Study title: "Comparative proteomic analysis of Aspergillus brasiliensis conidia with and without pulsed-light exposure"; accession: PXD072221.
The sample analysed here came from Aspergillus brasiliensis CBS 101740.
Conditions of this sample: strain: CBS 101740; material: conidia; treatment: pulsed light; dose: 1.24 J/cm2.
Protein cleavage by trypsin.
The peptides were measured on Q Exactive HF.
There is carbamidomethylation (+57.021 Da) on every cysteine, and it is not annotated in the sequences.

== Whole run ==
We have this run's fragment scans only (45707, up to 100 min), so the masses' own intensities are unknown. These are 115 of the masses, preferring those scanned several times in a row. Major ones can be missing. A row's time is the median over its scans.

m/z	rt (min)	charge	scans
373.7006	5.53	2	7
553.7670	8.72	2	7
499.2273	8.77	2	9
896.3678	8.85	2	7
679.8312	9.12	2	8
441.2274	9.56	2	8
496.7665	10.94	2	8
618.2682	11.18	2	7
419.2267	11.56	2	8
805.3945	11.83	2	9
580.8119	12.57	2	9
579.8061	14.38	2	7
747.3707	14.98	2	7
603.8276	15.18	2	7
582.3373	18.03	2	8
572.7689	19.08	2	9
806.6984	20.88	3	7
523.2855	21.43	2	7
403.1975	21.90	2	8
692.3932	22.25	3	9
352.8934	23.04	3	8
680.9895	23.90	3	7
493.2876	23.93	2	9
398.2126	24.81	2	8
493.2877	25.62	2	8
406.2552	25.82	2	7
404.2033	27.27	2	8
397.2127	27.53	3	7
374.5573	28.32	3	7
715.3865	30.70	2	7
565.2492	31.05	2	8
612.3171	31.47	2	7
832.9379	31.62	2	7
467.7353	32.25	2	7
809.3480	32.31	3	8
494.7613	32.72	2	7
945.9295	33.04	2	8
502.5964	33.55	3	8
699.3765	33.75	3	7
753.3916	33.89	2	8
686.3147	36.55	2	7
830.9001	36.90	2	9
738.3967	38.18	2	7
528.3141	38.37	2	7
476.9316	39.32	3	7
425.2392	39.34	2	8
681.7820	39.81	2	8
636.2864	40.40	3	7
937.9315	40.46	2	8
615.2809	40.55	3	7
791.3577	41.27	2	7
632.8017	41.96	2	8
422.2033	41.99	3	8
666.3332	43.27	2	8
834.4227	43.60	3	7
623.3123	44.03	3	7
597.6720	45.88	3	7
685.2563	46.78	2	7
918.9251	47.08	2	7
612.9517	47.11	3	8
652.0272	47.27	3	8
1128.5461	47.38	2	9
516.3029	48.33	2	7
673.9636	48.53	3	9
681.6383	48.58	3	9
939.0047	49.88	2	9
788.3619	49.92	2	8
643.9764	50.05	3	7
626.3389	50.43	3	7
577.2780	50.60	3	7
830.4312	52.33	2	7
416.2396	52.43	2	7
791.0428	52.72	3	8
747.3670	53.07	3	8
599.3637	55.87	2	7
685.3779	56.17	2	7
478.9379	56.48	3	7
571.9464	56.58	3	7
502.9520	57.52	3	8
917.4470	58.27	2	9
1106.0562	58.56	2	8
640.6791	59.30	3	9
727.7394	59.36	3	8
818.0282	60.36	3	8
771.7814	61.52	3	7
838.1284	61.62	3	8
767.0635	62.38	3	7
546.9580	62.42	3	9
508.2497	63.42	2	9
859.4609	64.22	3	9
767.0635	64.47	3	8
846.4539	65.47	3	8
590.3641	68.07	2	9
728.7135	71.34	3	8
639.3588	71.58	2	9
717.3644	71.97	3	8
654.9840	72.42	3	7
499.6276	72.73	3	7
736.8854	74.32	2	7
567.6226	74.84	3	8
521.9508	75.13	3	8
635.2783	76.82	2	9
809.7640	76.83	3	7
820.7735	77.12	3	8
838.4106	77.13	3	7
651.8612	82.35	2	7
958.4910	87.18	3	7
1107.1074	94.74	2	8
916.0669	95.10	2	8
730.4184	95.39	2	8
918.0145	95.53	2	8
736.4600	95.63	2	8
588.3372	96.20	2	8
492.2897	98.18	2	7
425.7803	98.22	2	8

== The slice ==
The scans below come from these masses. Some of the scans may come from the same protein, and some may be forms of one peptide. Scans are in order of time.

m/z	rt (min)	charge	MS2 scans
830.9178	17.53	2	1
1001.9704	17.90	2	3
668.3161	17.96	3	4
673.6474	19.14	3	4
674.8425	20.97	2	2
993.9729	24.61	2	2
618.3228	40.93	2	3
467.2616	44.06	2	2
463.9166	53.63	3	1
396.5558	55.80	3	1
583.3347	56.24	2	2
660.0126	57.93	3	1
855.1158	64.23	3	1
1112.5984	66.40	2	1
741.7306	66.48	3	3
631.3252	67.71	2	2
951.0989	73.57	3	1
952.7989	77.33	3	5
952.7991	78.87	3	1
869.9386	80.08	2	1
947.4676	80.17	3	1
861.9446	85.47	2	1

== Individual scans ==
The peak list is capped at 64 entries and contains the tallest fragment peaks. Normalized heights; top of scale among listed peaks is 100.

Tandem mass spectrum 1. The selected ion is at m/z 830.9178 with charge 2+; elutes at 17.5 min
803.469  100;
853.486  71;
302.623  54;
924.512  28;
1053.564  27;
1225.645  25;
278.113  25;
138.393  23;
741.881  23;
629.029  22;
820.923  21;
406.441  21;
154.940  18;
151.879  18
Annotated peaks:
853.486 y8
924.512 y9 +A
1053.564 y10 +E
1225.645 y12 +TA
278.113 b2 +YN
Sequence: YNSATAEAPAAVDRPK
Reliability: very likely, 90%
From: NADH-cytochrome b5 reductase (ASPBRDRAFT_63630, A0A1L9UTK1)

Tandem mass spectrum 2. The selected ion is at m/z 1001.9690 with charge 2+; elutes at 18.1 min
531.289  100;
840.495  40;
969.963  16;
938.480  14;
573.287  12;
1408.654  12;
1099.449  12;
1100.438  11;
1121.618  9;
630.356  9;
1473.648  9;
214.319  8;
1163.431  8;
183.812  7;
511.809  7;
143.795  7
Annotated peaks:
531.289 y5
630.356 y6 +V
840.495 y8 +PL
1099.449 b11-CH4SO
1408.654 b14-CH4SO
Sequence: STMTEM[+15.9949]GQSGHPLVPGTTR
Reliability: long shot, 35%
Next best: STM[+15.9949]TEMGQSGHPLVPGTTR (long shot, 25%)
Too few site-determining ions to place the modification firmly.
From: aldehyde dehydrogenase (NAD(+)) (ASPBRDRAFT_33923, A0A1L9U790), if the peptide is right

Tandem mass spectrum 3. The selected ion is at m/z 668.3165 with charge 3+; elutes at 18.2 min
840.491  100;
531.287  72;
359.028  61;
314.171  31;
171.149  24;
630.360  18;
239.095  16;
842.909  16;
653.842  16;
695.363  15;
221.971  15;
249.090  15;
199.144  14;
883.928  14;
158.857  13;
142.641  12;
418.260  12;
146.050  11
Annotated peaks:
531.287 y5
630.360 y6 +V
840.491 y8 +PL
653.842 y13²⁺
249.090 TM[+15.9949] internal
Sequence: STM[+15.9949]TEMGQSGHPLVPGTTR
Reliability: long shot, 35%
Next best: STMTEM[+15.9949]GQSGHPLVPGTTR (long shot, 25%)
Too few site-determining ions to place the modification firmly.
From: aldehyde dehydrogenase (NAD(+)) (ASPBRDRAFT_33923, A0A1L9U790), if the peptide is right

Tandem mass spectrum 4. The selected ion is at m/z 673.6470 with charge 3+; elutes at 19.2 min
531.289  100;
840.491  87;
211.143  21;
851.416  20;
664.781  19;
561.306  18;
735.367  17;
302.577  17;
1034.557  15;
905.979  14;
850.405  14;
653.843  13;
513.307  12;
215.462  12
Annotated peaks:
531.289 y5
840.491 y8 +PLV
1034.557 y10 +GH
561.306 y11²⁺ +S
653.843 y13²⁺ +GQ
211.143 PL internal
Sequence: STM[+15.9949]TEM[+15.9949]GQSGHPLVPGTTR
Reliability: very likely, 90%
From: aldehyde dehydrogenase (NAD(+)) (ASPBRDRAFT_33923, A0A1L9U790)

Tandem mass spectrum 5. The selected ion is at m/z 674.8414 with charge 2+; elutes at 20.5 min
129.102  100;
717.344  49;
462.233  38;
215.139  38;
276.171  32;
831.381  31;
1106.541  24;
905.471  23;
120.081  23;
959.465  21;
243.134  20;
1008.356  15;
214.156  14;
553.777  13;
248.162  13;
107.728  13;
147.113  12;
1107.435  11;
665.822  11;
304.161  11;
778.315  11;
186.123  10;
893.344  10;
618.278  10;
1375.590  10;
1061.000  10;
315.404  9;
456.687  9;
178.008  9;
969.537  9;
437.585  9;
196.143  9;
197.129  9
Annotated peaks:
147.113 y1 +K
248.162 y2 +T
717.344 y6
831.381 y7 +N
959.465 y8 +K
1106.541 y9 +F
553.777 y9²⁺
243.134 b2 +EI
129.102 y1-H2O
215.139 a2
120.081 imm. F
Sequence: EIFKNPEDQTK
Reliability: near certain, 99%
From: NADH-cytochrome b5 reductase (ASPBRDRAFT_63630, A0A1L9UTK1)

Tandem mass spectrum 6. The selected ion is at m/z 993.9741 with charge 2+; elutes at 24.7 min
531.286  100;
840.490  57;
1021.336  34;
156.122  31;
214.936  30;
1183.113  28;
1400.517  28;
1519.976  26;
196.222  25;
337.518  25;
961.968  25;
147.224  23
Annotated peaks:
531.286 y5
840.490 y8 +PLV
Sequence: STMTEMGQSGHPLVPGTTR
Reliability: toss-up, 60%
From: aldehyde dehydrogenase (NAD(+)) (ASPBRDRAFT_33923, A0A1L9U790), if the peptide is right

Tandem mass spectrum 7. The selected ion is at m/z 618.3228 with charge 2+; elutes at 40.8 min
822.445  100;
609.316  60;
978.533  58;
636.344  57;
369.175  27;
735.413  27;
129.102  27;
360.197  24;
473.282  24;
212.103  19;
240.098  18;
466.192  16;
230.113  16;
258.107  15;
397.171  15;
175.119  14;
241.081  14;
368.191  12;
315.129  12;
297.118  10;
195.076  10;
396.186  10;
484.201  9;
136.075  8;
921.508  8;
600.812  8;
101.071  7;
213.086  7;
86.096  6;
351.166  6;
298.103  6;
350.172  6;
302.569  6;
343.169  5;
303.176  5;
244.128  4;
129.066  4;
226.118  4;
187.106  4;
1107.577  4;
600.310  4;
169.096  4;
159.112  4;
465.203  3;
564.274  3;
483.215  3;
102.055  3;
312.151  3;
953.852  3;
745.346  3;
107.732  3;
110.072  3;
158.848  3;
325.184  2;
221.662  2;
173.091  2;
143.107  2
Annotated peaks:
175.119 y1 +R
303.176 y3 +GA
360.197 y4 +G
473.282 y5 +L
636.344 y6 +Y
735.413 y7 +V
822.445 y8 +S
921.508 y9 +V
978.533 y10 +G
1107.577 y11 +E
258.107 b2 +QE
315.129 b3 +G
343.169 y4-NH3
240.098 b2-H2O
241.081 b2-NH3
297.118 b3-H2O
298.103 b3-NH3
396.186 b4-H2O
397.171 b4-NH3
483.215 b5-H2O
484.201 b5-NH3
745.346 b7-H2O
101.071 a1
230.113 a2
609.316 parent-H2O²⁺
129.066 GA internal
159.112 VS-CO internal
169.096 VS-H2O internal
187.106 VS internal
226.118 GVS-H2O internal
244.128 GVS internal
350.172 SVY internal
86.096 imm. L/I
102.055 imm. E
136.075 imm. Y
Sequence: QEGVSVYLGGAR
Reliability: near certain, 99%
From: aldehyde dehydrogenase (NAD(+)) (ASPBRDRAFT_33923, A0A1L9U790)

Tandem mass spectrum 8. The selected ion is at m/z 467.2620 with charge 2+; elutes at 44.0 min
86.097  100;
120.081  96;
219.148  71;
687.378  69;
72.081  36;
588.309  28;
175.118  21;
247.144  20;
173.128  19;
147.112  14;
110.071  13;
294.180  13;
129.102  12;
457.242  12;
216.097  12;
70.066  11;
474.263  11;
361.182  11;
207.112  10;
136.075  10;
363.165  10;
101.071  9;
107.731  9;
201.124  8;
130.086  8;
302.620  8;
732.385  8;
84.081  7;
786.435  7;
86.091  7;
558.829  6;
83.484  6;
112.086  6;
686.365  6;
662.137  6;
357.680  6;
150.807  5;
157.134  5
Annotated peaks:
175.118 y1 +R
361.182 y3 +GE
474.263 y4 +L
588.309 y5 +N
687.378 y6 +V
786.435 y7 +V
247.144 b2 +FV
457.242 y4-NH3
219.148 a2
72.081 imm. V
86.097 imm. L/I
112.086 imm. R-NH3
120.081 imm. F
Sequence: FVVNLGER
Reliability: near certain, 99%
From: 26S proteasome regulatory subunit 7 homolog (ASPBRDRAFT_168694, A0A1L9UVK0)

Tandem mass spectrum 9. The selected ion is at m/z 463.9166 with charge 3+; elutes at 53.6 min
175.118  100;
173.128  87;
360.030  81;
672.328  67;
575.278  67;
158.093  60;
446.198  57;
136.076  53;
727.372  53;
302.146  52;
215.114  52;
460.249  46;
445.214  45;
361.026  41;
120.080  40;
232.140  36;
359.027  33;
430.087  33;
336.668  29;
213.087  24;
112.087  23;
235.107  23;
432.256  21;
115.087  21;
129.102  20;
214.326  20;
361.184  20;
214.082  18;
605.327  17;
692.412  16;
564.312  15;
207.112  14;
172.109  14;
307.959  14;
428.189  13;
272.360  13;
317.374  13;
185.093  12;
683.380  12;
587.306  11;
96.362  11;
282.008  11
Annotated peaks:
175.118 y1 +R
232.140 y2 +G
361.184 y3 +E
460.249 y4 +V
575.278 y5 +D
672.328 y6 +P
336.668 y6²⁺
605.327 b5
158.093 y1-NH3
215.114 y2-NH3
112.087 imm. R-NH3
120.080 imm. F
Sequence: KIEFSLPDVEGR
Reliability: near certain, 99%
From: 26S proteasome regulatory subunit 7 homolog (ASPBRDRAFT_168694, A0A1L9UVK0)

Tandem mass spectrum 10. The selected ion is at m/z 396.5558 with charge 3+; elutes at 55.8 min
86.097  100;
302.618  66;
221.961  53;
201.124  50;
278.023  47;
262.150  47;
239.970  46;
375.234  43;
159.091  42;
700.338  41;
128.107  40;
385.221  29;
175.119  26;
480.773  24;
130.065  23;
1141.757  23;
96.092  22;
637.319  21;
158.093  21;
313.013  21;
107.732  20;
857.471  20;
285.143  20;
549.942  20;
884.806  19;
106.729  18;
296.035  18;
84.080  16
Annotated peaks:
175.119 y1 +R
262.150 y2 +S
375.234 y3 +I
385.221 b3 +DIR
700.338 b5 +WE
158.093 y1-NH3
201.124 a2
86.097 imm. L/I
159.091 imm. W
Sequence: DIRWELISR
Reliability: near certain, 99%
From: 26S proteasome regulatory subunit 7 homolog (ASPBRDRAFT_168694, A0A1L9UVK0)

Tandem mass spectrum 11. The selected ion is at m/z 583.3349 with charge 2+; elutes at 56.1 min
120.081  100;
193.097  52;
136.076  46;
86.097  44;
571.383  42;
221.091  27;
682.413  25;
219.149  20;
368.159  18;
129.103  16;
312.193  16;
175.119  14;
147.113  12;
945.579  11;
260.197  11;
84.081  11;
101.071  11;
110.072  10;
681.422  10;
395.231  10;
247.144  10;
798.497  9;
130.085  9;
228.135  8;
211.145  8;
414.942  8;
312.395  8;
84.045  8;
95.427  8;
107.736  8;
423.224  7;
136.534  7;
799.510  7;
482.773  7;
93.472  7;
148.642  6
Annotated peaks:
147.113 y1 +K
260.197 y2 +L
571.383 y5 +PTI
945.579 y8 +FVQ
221.091 b2 +GY
368.159 b3 +F
129.103 y1-H2O
130.085 y1-NH3
681.422 y6-H2O
682.413 y6-NH3
193.097 a2
219.149 FV-CO internal
228.135 VQ internal
247.144 FV internal
312.193 PTI internal
84.045 imm. Q-NH3
84.081 imm. K-NH3
86.097 imm. L/I
101.071 imm. Q
120.081 imm. F
136.076 imm. Y
Sequence: GYFVQPTILK
Reliability: near certain, 99%
From: aldehyde dehydrogenase (NAD(+)) (ASPBRDRAFT_33923, A0A1L9U790)

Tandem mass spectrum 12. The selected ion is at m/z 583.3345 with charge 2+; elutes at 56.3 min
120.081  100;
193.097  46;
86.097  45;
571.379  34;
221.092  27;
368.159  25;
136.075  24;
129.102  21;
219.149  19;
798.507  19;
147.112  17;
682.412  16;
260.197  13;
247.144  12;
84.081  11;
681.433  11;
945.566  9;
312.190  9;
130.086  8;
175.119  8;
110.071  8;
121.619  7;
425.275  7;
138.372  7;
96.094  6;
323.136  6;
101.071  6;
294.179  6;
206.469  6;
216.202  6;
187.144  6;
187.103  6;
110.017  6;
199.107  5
Same precursor as scan 11 and at about the same time. The peaks in common include scan 11's b2, b3, y1, y2, y5 and y8.
Annotated peaks:
147.112 y1 +K
260.197 y2 +L
571.379 y5 +PTI
798.507 y7 +VQ
945.566 y8 +F
221.092 b2 +GY
368.159 b3 +F
129.102 y1-H2O
130.086 y1-NH3
681.433 y6-H2O
682.412 y6-NH3
193.097 a2
199.107 PT internal
219.149 FV-CO internal
247.144 FV internal
294.179 PTI-H2O internal
312.190 PTI internal
425.275 PTIL internal
84.081 imm. K-NH3
86.097 imm. L/I
101.071 imm. Q
120.081 imm. F
136.075 imm. Y
Sequence: GYFVQPTILK
Reliability: near certain, 99%
From: aldehyde dehydrogenase (NAD(+)) (ASPBRDRAFT_33923, A0A1L9U790)

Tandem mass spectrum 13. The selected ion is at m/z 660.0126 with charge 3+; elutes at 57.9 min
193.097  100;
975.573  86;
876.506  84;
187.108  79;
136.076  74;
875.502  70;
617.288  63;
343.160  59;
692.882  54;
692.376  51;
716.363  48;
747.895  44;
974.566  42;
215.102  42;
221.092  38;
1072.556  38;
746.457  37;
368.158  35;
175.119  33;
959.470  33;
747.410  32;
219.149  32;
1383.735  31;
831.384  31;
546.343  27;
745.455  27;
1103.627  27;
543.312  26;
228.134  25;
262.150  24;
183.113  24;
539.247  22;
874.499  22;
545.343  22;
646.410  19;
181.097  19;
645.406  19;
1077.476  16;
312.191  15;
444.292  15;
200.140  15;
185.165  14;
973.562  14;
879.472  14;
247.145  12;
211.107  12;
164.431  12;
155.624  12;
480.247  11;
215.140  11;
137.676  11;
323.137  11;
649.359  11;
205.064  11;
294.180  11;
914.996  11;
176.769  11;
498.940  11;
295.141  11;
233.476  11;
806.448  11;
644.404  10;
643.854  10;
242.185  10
Against scan 11, the neutral mass is about 812.36 Da heavier. Shared peaks include scan 11's b2 and b3. Shifted by that mass: scan 11's y1 to 959.470 (y8 here), y2 to 1072.556 (y9 here), y5 to 1383.735 (y12 here).
Annotated peaks:
175.119 y1 +R
262.150 y2 +S
617.288 y5 +PEE
716.363 y6 +V
831.384 y7 +D
959.470 y8 +K
480.247 y8²⁺
1072.556 y9 +L
643.854 y11²⁺ +TI
1383.735 y12 +P
692.376 y12²⁺
879.472 y15²⁺ +FVQ
221.092 b2 +GY
368.158 b3 +F
747.410 y13-H2O²⁺
747.895 y13-NH3²⁺
193.097 a2
294.180 PTI-H2O internal
312.191 PTI internal
136.076 imm. Y
692.882 y12²⁺ iso1
Sequence: GYFVQPTILKDVPEESR
Reliability: near certain, 99%
From: aldehyde dehydrogenase (NAD(+)) (ASPBRDRAFT_33923, A0A1L9U790)

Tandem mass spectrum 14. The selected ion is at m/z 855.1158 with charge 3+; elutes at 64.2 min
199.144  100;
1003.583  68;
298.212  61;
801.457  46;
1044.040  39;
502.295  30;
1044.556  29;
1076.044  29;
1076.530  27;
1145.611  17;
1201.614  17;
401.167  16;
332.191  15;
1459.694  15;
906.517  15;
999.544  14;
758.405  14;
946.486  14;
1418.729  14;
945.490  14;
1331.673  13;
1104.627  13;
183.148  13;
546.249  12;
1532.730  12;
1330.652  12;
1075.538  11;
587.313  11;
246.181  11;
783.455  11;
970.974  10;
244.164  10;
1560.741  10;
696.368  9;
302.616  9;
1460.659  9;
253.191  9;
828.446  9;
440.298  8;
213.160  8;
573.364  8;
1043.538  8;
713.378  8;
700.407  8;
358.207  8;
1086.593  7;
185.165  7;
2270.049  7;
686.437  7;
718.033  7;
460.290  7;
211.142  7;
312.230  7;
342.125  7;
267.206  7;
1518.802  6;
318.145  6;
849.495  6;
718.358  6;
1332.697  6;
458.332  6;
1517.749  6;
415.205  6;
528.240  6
Annotated peaks:
246.181 y2 +VK
458.332 y4 +LV
573.364 y5 +D
686.437 y6 +I
849.495 y7 +Y
906.517 y8 +G
1003.583 y9 +P
502.295 y9²⁺
1104.627 y10 +T
440.298 b4
700.407 b6 +PY
801.457 b7 +T
999.544 b9 +PT
1086.593 b10 +S
1201.614 b11 +D
1330.652 b12 +E
1459.694 b13 +E
1560.741 b14 +T
783.455 b7-H2O
318.145 PGY internal
401.167 PTSD internal
546.249 PGYID internal
Sequence: AVIRPYTPTSDEETPGYIDLVVK
Reliability: near certain, 99%
From: NADH-cytochrome b5 reductase (ASPBRDRAFT_63630, A0A1L9UTK1)

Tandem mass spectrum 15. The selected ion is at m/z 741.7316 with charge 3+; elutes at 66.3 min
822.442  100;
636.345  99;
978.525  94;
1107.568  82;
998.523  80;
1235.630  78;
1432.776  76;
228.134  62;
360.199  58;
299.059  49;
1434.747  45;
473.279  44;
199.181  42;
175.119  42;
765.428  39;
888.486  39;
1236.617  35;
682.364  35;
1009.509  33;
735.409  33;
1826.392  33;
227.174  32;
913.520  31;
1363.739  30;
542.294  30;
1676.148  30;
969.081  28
Compared with scan 7, this peptide measures about 987.54 Da heavier. Recurring here: scan 7's y1, y4, y5, y6, y7, y8, y10 and y11.
Annotated peaks:
175.119 y1 +R
360.199 y4 +GGA
473.279 y5 +L
636.345 y6 +Y
735.409 y7 +V
822.442 y8 +S
978.525 y10 +GV
1107.568 y11 +E
1235.630 y12 +Q
1363.739 y13 +K
682.364 y13²⁺
1434.747 y14 +A
888.486 y17²⁺ +LDL
998.523 y19²⁺ +GY
228.134 b2 +VQ
765.428 y15-H2O²⁺
Sequence: VQGYLDLAKQEGVSVYLGGAR
Reliability: near certain, 99%
From: aldehyde dehydrogenase (NAD(+)) (ASPBRDRAFT_33923, A0A1L9U790)

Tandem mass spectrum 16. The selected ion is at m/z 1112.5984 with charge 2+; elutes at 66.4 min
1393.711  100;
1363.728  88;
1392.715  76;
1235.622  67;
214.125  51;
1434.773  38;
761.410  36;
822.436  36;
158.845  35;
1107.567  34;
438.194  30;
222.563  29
Annotated peaks:
822.436 y8
1107.567 y11 +EGV
1235.622 y12 +Q
1363.728 y13 +K
1434.773 y14 +A
Sequence: VQGYLDLAKQEGVSVYLGGAR picked at isotope +1
Reliability: very likely, 90%
From: aldehyde dehydrogenase (NAD(+)) (ASPBRDRAFT_33923, A0A1L9U790)

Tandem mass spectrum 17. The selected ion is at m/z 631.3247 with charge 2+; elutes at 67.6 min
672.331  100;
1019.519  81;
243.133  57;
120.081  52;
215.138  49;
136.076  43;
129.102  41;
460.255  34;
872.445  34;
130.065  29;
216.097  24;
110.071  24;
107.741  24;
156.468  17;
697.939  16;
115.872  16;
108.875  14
Annotated peaks:
460.255 y4
672.331 y6 +PD
872.445 y8 +SL
1019.519 y9 +F
243.133 b2 +IE
215.138 a2
120.081 imm. F
Sequence: IEFSLPDVEGR
Reliability: very likely, 90%
From: 26S proteasome regulatory subunit 7 homolog (ASPBRDRAFT_168694, A0A1L9UVK0)

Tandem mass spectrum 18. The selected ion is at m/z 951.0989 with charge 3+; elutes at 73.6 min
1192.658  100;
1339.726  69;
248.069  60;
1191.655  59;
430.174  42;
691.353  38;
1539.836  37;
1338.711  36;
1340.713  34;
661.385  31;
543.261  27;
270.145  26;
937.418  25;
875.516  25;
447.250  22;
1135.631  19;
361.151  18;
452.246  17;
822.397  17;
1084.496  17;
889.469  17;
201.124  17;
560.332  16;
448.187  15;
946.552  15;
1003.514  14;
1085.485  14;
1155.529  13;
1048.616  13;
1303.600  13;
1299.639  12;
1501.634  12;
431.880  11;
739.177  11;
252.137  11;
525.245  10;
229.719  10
Annotated peaks:
691.353 y6
822.397 y7 +M
937.418 y8 +D
1084.496 y9 +F
1155.529 y10 +A
889.469 b9
1003.514 b10 +N
Sequence: KFEAGTVGVNCTSPTM[+15.9949]AFDMPFGGWK
Reliability: very likely, 90%
From: aldehyde dehydrogenase (NAD(+)) (ASPBRDRAFT_33923, A0A1L9U790)
Apparently also in the isolation window: SCISLFGSTATITIQATK (2+, m/z 950.00): b2 248.069, b3 361.151, y4 447.250, b4 448.187, y6 661.385, y8 875.516, y9 946.552, y12 1191.655, y13 1338.711

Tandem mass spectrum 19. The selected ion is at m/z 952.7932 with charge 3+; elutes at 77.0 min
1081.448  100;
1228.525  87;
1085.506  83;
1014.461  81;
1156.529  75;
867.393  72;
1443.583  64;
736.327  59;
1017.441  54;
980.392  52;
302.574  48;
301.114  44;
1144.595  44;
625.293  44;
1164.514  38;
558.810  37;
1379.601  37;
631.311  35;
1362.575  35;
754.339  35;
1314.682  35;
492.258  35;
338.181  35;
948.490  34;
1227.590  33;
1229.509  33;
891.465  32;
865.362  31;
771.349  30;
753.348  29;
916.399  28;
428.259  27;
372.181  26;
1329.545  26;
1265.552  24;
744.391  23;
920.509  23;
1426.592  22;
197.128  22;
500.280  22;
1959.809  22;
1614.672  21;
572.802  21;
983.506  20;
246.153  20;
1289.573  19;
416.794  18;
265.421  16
Annotated peaks:
246.153 y2 +AR
492.258 y4 +VM[+15.9949]
736.327 y6 +ED
865.362 y7 +E
980.392 y8 +D
1081.448 y9 +T
1228.525 y10 +F
1329.545 y11 +T
1443.583 y12 +N
631.311 b5
744.391 b6 +I
891.465 b7 +F
948.490 b8 +G
1144.595 b10 +PV
572.802 b10²⁺
1314.682 b12 +VA
428.259 y4-CH4SO
916.399 y8-CH4SO
1017.441 y9-CH4SO
1164.514 y10-CH4SO
1265.552 y11-CH4SO
1379.601 y12-CH4SO
1426.592 y12-NH3
Sequence: LMKEEIFGPVVAVNTFTDEEDVM[+15.9949]AR
Reliability: very likely, 90%
From: aldehyde dehydrogenase (NAD(+)) (ASPBRDRAFT_33923, A0A1L9U790)
Apparently also in the isolation window: ANDVELELVQTESNSAAAFNQSAEYR (3+, m/z 952.78): b3 301.114, y2 338.181, y5 625.293, y6 753.348, b7 771.349, y7 867.393, y8 1014.461, y10 1156.529

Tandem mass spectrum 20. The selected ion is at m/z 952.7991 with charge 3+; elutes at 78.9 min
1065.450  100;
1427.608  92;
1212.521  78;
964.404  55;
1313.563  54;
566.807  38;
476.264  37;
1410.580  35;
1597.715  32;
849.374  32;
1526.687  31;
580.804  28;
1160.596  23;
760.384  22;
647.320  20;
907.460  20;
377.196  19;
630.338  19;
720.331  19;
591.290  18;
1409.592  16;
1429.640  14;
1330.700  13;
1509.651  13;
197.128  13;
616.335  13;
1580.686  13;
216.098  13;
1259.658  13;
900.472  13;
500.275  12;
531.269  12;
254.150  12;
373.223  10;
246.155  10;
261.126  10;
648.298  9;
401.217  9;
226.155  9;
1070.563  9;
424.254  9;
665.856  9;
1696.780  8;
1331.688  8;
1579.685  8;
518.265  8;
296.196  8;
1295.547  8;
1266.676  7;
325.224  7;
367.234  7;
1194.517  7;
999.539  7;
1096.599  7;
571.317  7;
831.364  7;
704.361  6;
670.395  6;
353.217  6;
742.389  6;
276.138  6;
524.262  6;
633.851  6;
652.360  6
Annotated peaks:
246.155 y2 +AR
377.196 y3 +M
476.264 y4 +V
591.290 y5 +D
720.331 y6 +E
849.374 y7 +E
964.404 y8 +D
1065.450 y9 +T
1212.521 y10 +F
1313.563 y11 +T
1427.608 y12 +N
1526.687 y13 +V
1597.715 y14 +A
1696.780 y15 +V
261.126 b2 +LM[+15.9949]
518.265 b4 +KE
760.384 b6 +EI
907.460 b7 +F
531.269 b9²⁺ +GP
1160.596 b10 +V
580.804 b10²⁺
1259.658 b11 +V
630.338 b11²⁺
1330.700 b12 +A
665.856 b12²⁺
831.364 y7-H2O
1194.517 y10-H2O
1295.547 y11-H2O
1409.592 y12-H2O
1410.580 y12-NH3
1509.651 y13-NH3
1579.685 y14-H2O
1580.686 y14-NH3
197.128 b2-CH4SO
325.224 b3-CH4SO
1096.599 b10-CH4SO
216.098 NT internal
254.150 GPV internal
276.138 M[+15.9949]K internal
296.196 PVV internal
353.217 GPVV internal
367.234 PVVA internal
401.217 FGPV internal
Sequence: LM[+15.9949]KEEIFGPVVAVNTFTDEEDVMAR
Reliability: near certain, 99%
From: aldehyde dehydrogenase (NAD(+)) (ASPBRDRAFT_33923, A0A1L9U790)

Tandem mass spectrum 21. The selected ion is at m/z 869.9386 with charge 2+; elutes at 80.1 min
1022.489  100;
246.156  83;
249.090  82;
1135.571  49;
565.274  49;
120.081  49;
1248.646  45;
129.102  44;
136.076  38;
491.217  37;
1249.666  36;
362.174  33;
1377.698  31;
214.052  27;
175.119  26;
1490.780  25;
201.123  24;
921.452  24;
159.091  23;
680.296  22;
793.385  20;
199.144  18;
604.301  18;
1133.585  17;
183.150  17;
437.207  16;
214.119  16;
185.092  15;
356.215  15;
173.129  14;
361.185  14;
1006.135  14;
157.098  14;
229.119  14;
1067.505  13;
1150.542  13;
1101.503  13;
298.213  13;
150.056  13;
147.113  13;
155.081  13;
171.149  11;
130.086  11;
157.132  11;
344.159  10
Annotated peaks:
175.119 y1 +R
246.156 y2 +A
361.185 y3 +D
565.274 y5 +GF
680.296 y6 +D
793.385 y7 +L
921.452 y8 +Q
1022.489 y9 +T
1135.571 y10 +I
1248.646 y11 +L
1377.698 y12 +E
1490.780 y13 +L
249.090 b2 +TM[+15.9949]
362.174 b3 +L
491.217 b4 +E
604.301 b5 +L
185.092 b2-CH4SO
344.159 b3-H2O
201.123 LD-CO internal
229.119 LD internal
356.215 LEL internal
120.081 imm. F
Sequence: TM[+15.9949]LELITQLDGFDAR
Reliability: near certain, 99%
From: 26S proteasome regulatory subunit 7 homolog (ASPBRDRAFT_168694, A0A1L9UVK0)

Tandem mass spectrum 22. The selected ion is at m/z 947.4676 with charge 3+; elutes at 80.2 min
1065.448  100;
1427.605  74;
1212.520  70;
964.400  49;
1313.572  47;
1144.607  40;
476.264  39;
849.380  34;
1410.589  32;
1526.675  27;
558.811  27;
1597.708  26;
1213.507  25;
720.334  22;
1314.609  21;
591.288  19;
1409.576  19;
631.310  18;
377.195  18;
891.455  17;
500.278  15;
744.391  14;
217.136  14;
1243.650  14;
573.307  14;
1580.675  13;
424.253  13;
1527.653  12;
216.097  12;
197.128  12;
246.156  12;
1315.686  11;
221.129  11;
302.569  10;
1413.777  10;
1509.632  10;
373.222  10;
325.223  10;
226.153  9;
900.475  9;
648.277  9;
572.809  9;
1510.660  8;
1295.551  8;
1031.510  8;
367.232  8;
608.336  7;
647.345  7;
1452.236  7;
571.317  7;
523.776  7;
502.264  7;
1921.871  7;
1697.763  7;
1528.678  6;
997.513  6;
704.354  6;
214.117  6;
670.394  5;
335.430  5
Against scan 19, this peptide measures about 15.98 Da lighter. Recurring here: that scan's b5, b6, b7, b10, b10²⁺ and y2. Shifted by that mass: that scan's y6 to 720.334, y7 to 849.380, y8 to 964.400, y9 to 1065.448, y11 to 1313.572.
Annotated peaks:
246.156 y2 +AR
377.195 y3 +M
476.264 y4 +V
591.288 y5 +D
720.334 y6 +E
849.380 y7 +E
964.400 y8 +D
1065.448 y9 +T
1212.520 y10 +F
1313.572 y11 +T
1427.605 y12 +N
1526.675 y13 +V
1597.708 y14 +A
373.222 b3 +LMK
502.264 b4 +E
631.310 b5 +E
744.391 b6 +I
891.455 b7 +F
1144.607 b10 +GPV
572.809 b10²⁺
1413.777 b13 +VAV
1295.551 y11-H2O
648.277 y11-H2O²⁺
1409.576 y12-H2O
1410.589 y12-NH3
1509.632 y13-NH3
1580.675 y14-NH3
217.136 a2
197.128 PV internal
214.117 VN internal
216.097 NT internal
367.232 PVVA internal
Sequence: LMKEEIFGPVVAVNTFTDEEDVMAR
Reliability: near certain, 99%
From: aldehyde dehydrogenase (NAD(+)) (ASPBRDRAFT_33923, A0A1L9U790)

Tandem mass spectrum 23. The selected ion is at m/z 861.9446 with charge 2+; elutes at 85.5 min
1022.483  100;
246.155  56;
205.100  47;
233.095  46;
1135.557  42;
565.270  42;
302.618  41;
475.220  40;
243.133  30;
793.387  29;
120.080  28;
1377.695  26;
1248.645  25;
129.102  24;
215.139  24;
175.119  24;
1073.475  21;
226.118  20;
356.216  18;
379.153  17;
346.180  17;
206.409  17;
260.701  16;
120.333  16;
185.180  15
Against scan 21, the neutral mass is about 15.99 Da lighter. Recurring here: scan 21's y1, y2, y5, y7, y9, y10, y11 and y12. Shifted by that mass: that scan's b2 to 233.095, b3 to 346.180, b4 to 475.220.
Annotated peaks:
175.119 y1 +R
246.155 y2 +A
565.270 y5 +GFD
793.387 y7 +LD
1022.483 y9 +TQ
1135.557 y10 +I
1248.645 y11 +L
1377.695 y12 +E
233.095 b2 +TM
346.180 b3 +L
475.220 b4 +E
205.100 a2
215.139 IT internal
243.133 LE internal
356.216 LEL internal
120.080 imm. F
Sequence: TMLELITQLDGFDAR
Reliability: near certain, 99%
From: 26S proteasome regulatory subunit 7 homolog (ASPBRDRAFT_168694, A0A1L9UVK0)

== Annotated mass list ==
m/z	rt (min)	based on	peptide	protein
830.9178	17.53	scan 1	YNSATAEAPAAVDRPK	NADH-cytochrome b5 reductase (A0A1L9UTK1)
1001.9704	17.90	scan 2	STMTEM[+15.9949]GQSGHPLVPGTTR (only a guess)	aldehyde dehydrogenase (NAD(+)) (A0A1L9U790), if the peptide is right
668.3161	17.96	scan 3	STM[+15.9949]TEMGQSGHPLVPGTTR (only a guess)	aldehyde dehydrogenase (NAD(+)) (A0A1L9U790), if the peptide is right
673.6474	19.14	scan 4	STM[+15.9949]TEM[+15.9949]GQSGHPLVPGTTR	aldehyde dehydrogenase (NAD(+)) (A0A1L9U790)
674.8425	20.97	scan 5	EIFKNPEDQTK	NADH-cytochrome b5 reductase (A0A1L9UTK1)
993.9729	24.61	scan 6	STMTEMGQSGHPLVPGTTR (uncertain)	aldehyde dehydrogenase (NAD(+)) (A0A1L9U790), if the peptide is right
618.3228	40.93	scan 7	QEGVSVYLGGAR	aldehyde dehydrogenase (NAD(+)) (A0A1L9U790)
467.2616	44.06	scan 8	FVVNLGER	26S proteasome regulatory subunit 7 homolog (A0A1L9UVK0)
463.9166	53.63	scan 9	KIEFSLPDVEGR	26S proteasome regulatory subunit 7 homolog (A0A1L9UVK0)
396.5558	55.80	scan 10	DIRWELISR	26S proteasome regulatory subunit 7 homolog (A0A1L9UVK0)
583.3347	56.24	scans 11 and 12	GYFVQPTILK	aldehyde dehydrogenase (NAD(+)) (A0A1L9U790)
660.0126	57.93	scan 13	GYFVQPTILKDVPEESR	aldehyde dehydrogenase (NAD(+)) (A0A1L9U790)
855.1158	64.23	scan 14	AVIRPYTPTSDEETPGYIDLVVK	NADH-cytochrome b5 reductase (A0A1L9UTK1)
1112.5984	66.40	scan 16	VQGYLDLAKQEGVSVYLGGAR picked at isotope +1	aldehyde dehydrogenase (NAD(+)) (A0A1L9U790)
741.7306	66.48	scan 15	VQGYLDLAKQEGVSVYLGGAR	aldehyde dehydrogenase (NAD(+)) (A0A1L9U790)
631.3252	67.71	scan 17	IEFSLPDVEGR	26S proteasome regulatory subunit 7 homolog (A0A1L9UVK0)
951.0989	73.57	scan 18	KFEAGTVGVNCTSPTM[+15.9949]AFDMPFGGWK	aldehyde dehydrogenase (NAD(+)) (A0A1L9U790)
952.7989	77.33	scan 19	LMKEEIFGPVVAVNTFTDEEDVM[+15.9949]AR	aldehyde dehydrogenase (NAD(+)) (A0A1L9U790)
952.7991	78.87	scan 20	LM[+15.9949]KEEIFGPVVAVNTFTDEEDVMAR	aldehyde dehydrogenase (NAD(+)) (A0A1L9U790)
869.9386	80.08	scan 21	TM[+15.9949]LELITQLDGFDAR	26S proteasome regulatory subunit 7 homolog (A0A1L9UVK0)
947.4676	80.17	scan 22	LMKEEIFGPVVAVNTFTDEEDVMAR	aldehyde dehydrogenase (NAD(+)) (A0A1L9U790)
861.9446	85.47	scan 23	TMLELITQLDGFDAR	26S proteasome regulatory subunit 7 homolog (A0A1L9UVK0)

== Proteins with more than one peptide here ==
- Scans 1, 5 and 14: 3 peptides of NADH-cytochrome b5 reductase (ASPBRDRAFT_63630, A0A1L9UTK1). These scans cover residues 50-65, 122-144 and 201-211 of its 322 residues.
- Scans 4, 7, 11, 12, 13, 15, 16, 18, 19, 20 and 22: 7 peptides of aldehyde dehydrogenase (NAD(+)) (ASPBRDRAFT_33923, A0A1L9U790). These scans cover residues 316-334, 346-366, 371-412 and 438-463 of its 489 residues. Scans 2, 3 and 6 may belong here too.
- Scans 8, 9, 10, 17, 21 and 23: 5 peptides of 26S proteasome regulatory subunit 7 homolog (ASPBRDRAFT_168694, A0A1L9UVK0). These scans cover residues 127-134, 304-318, 346-357 and 373-381 of its 439 residues.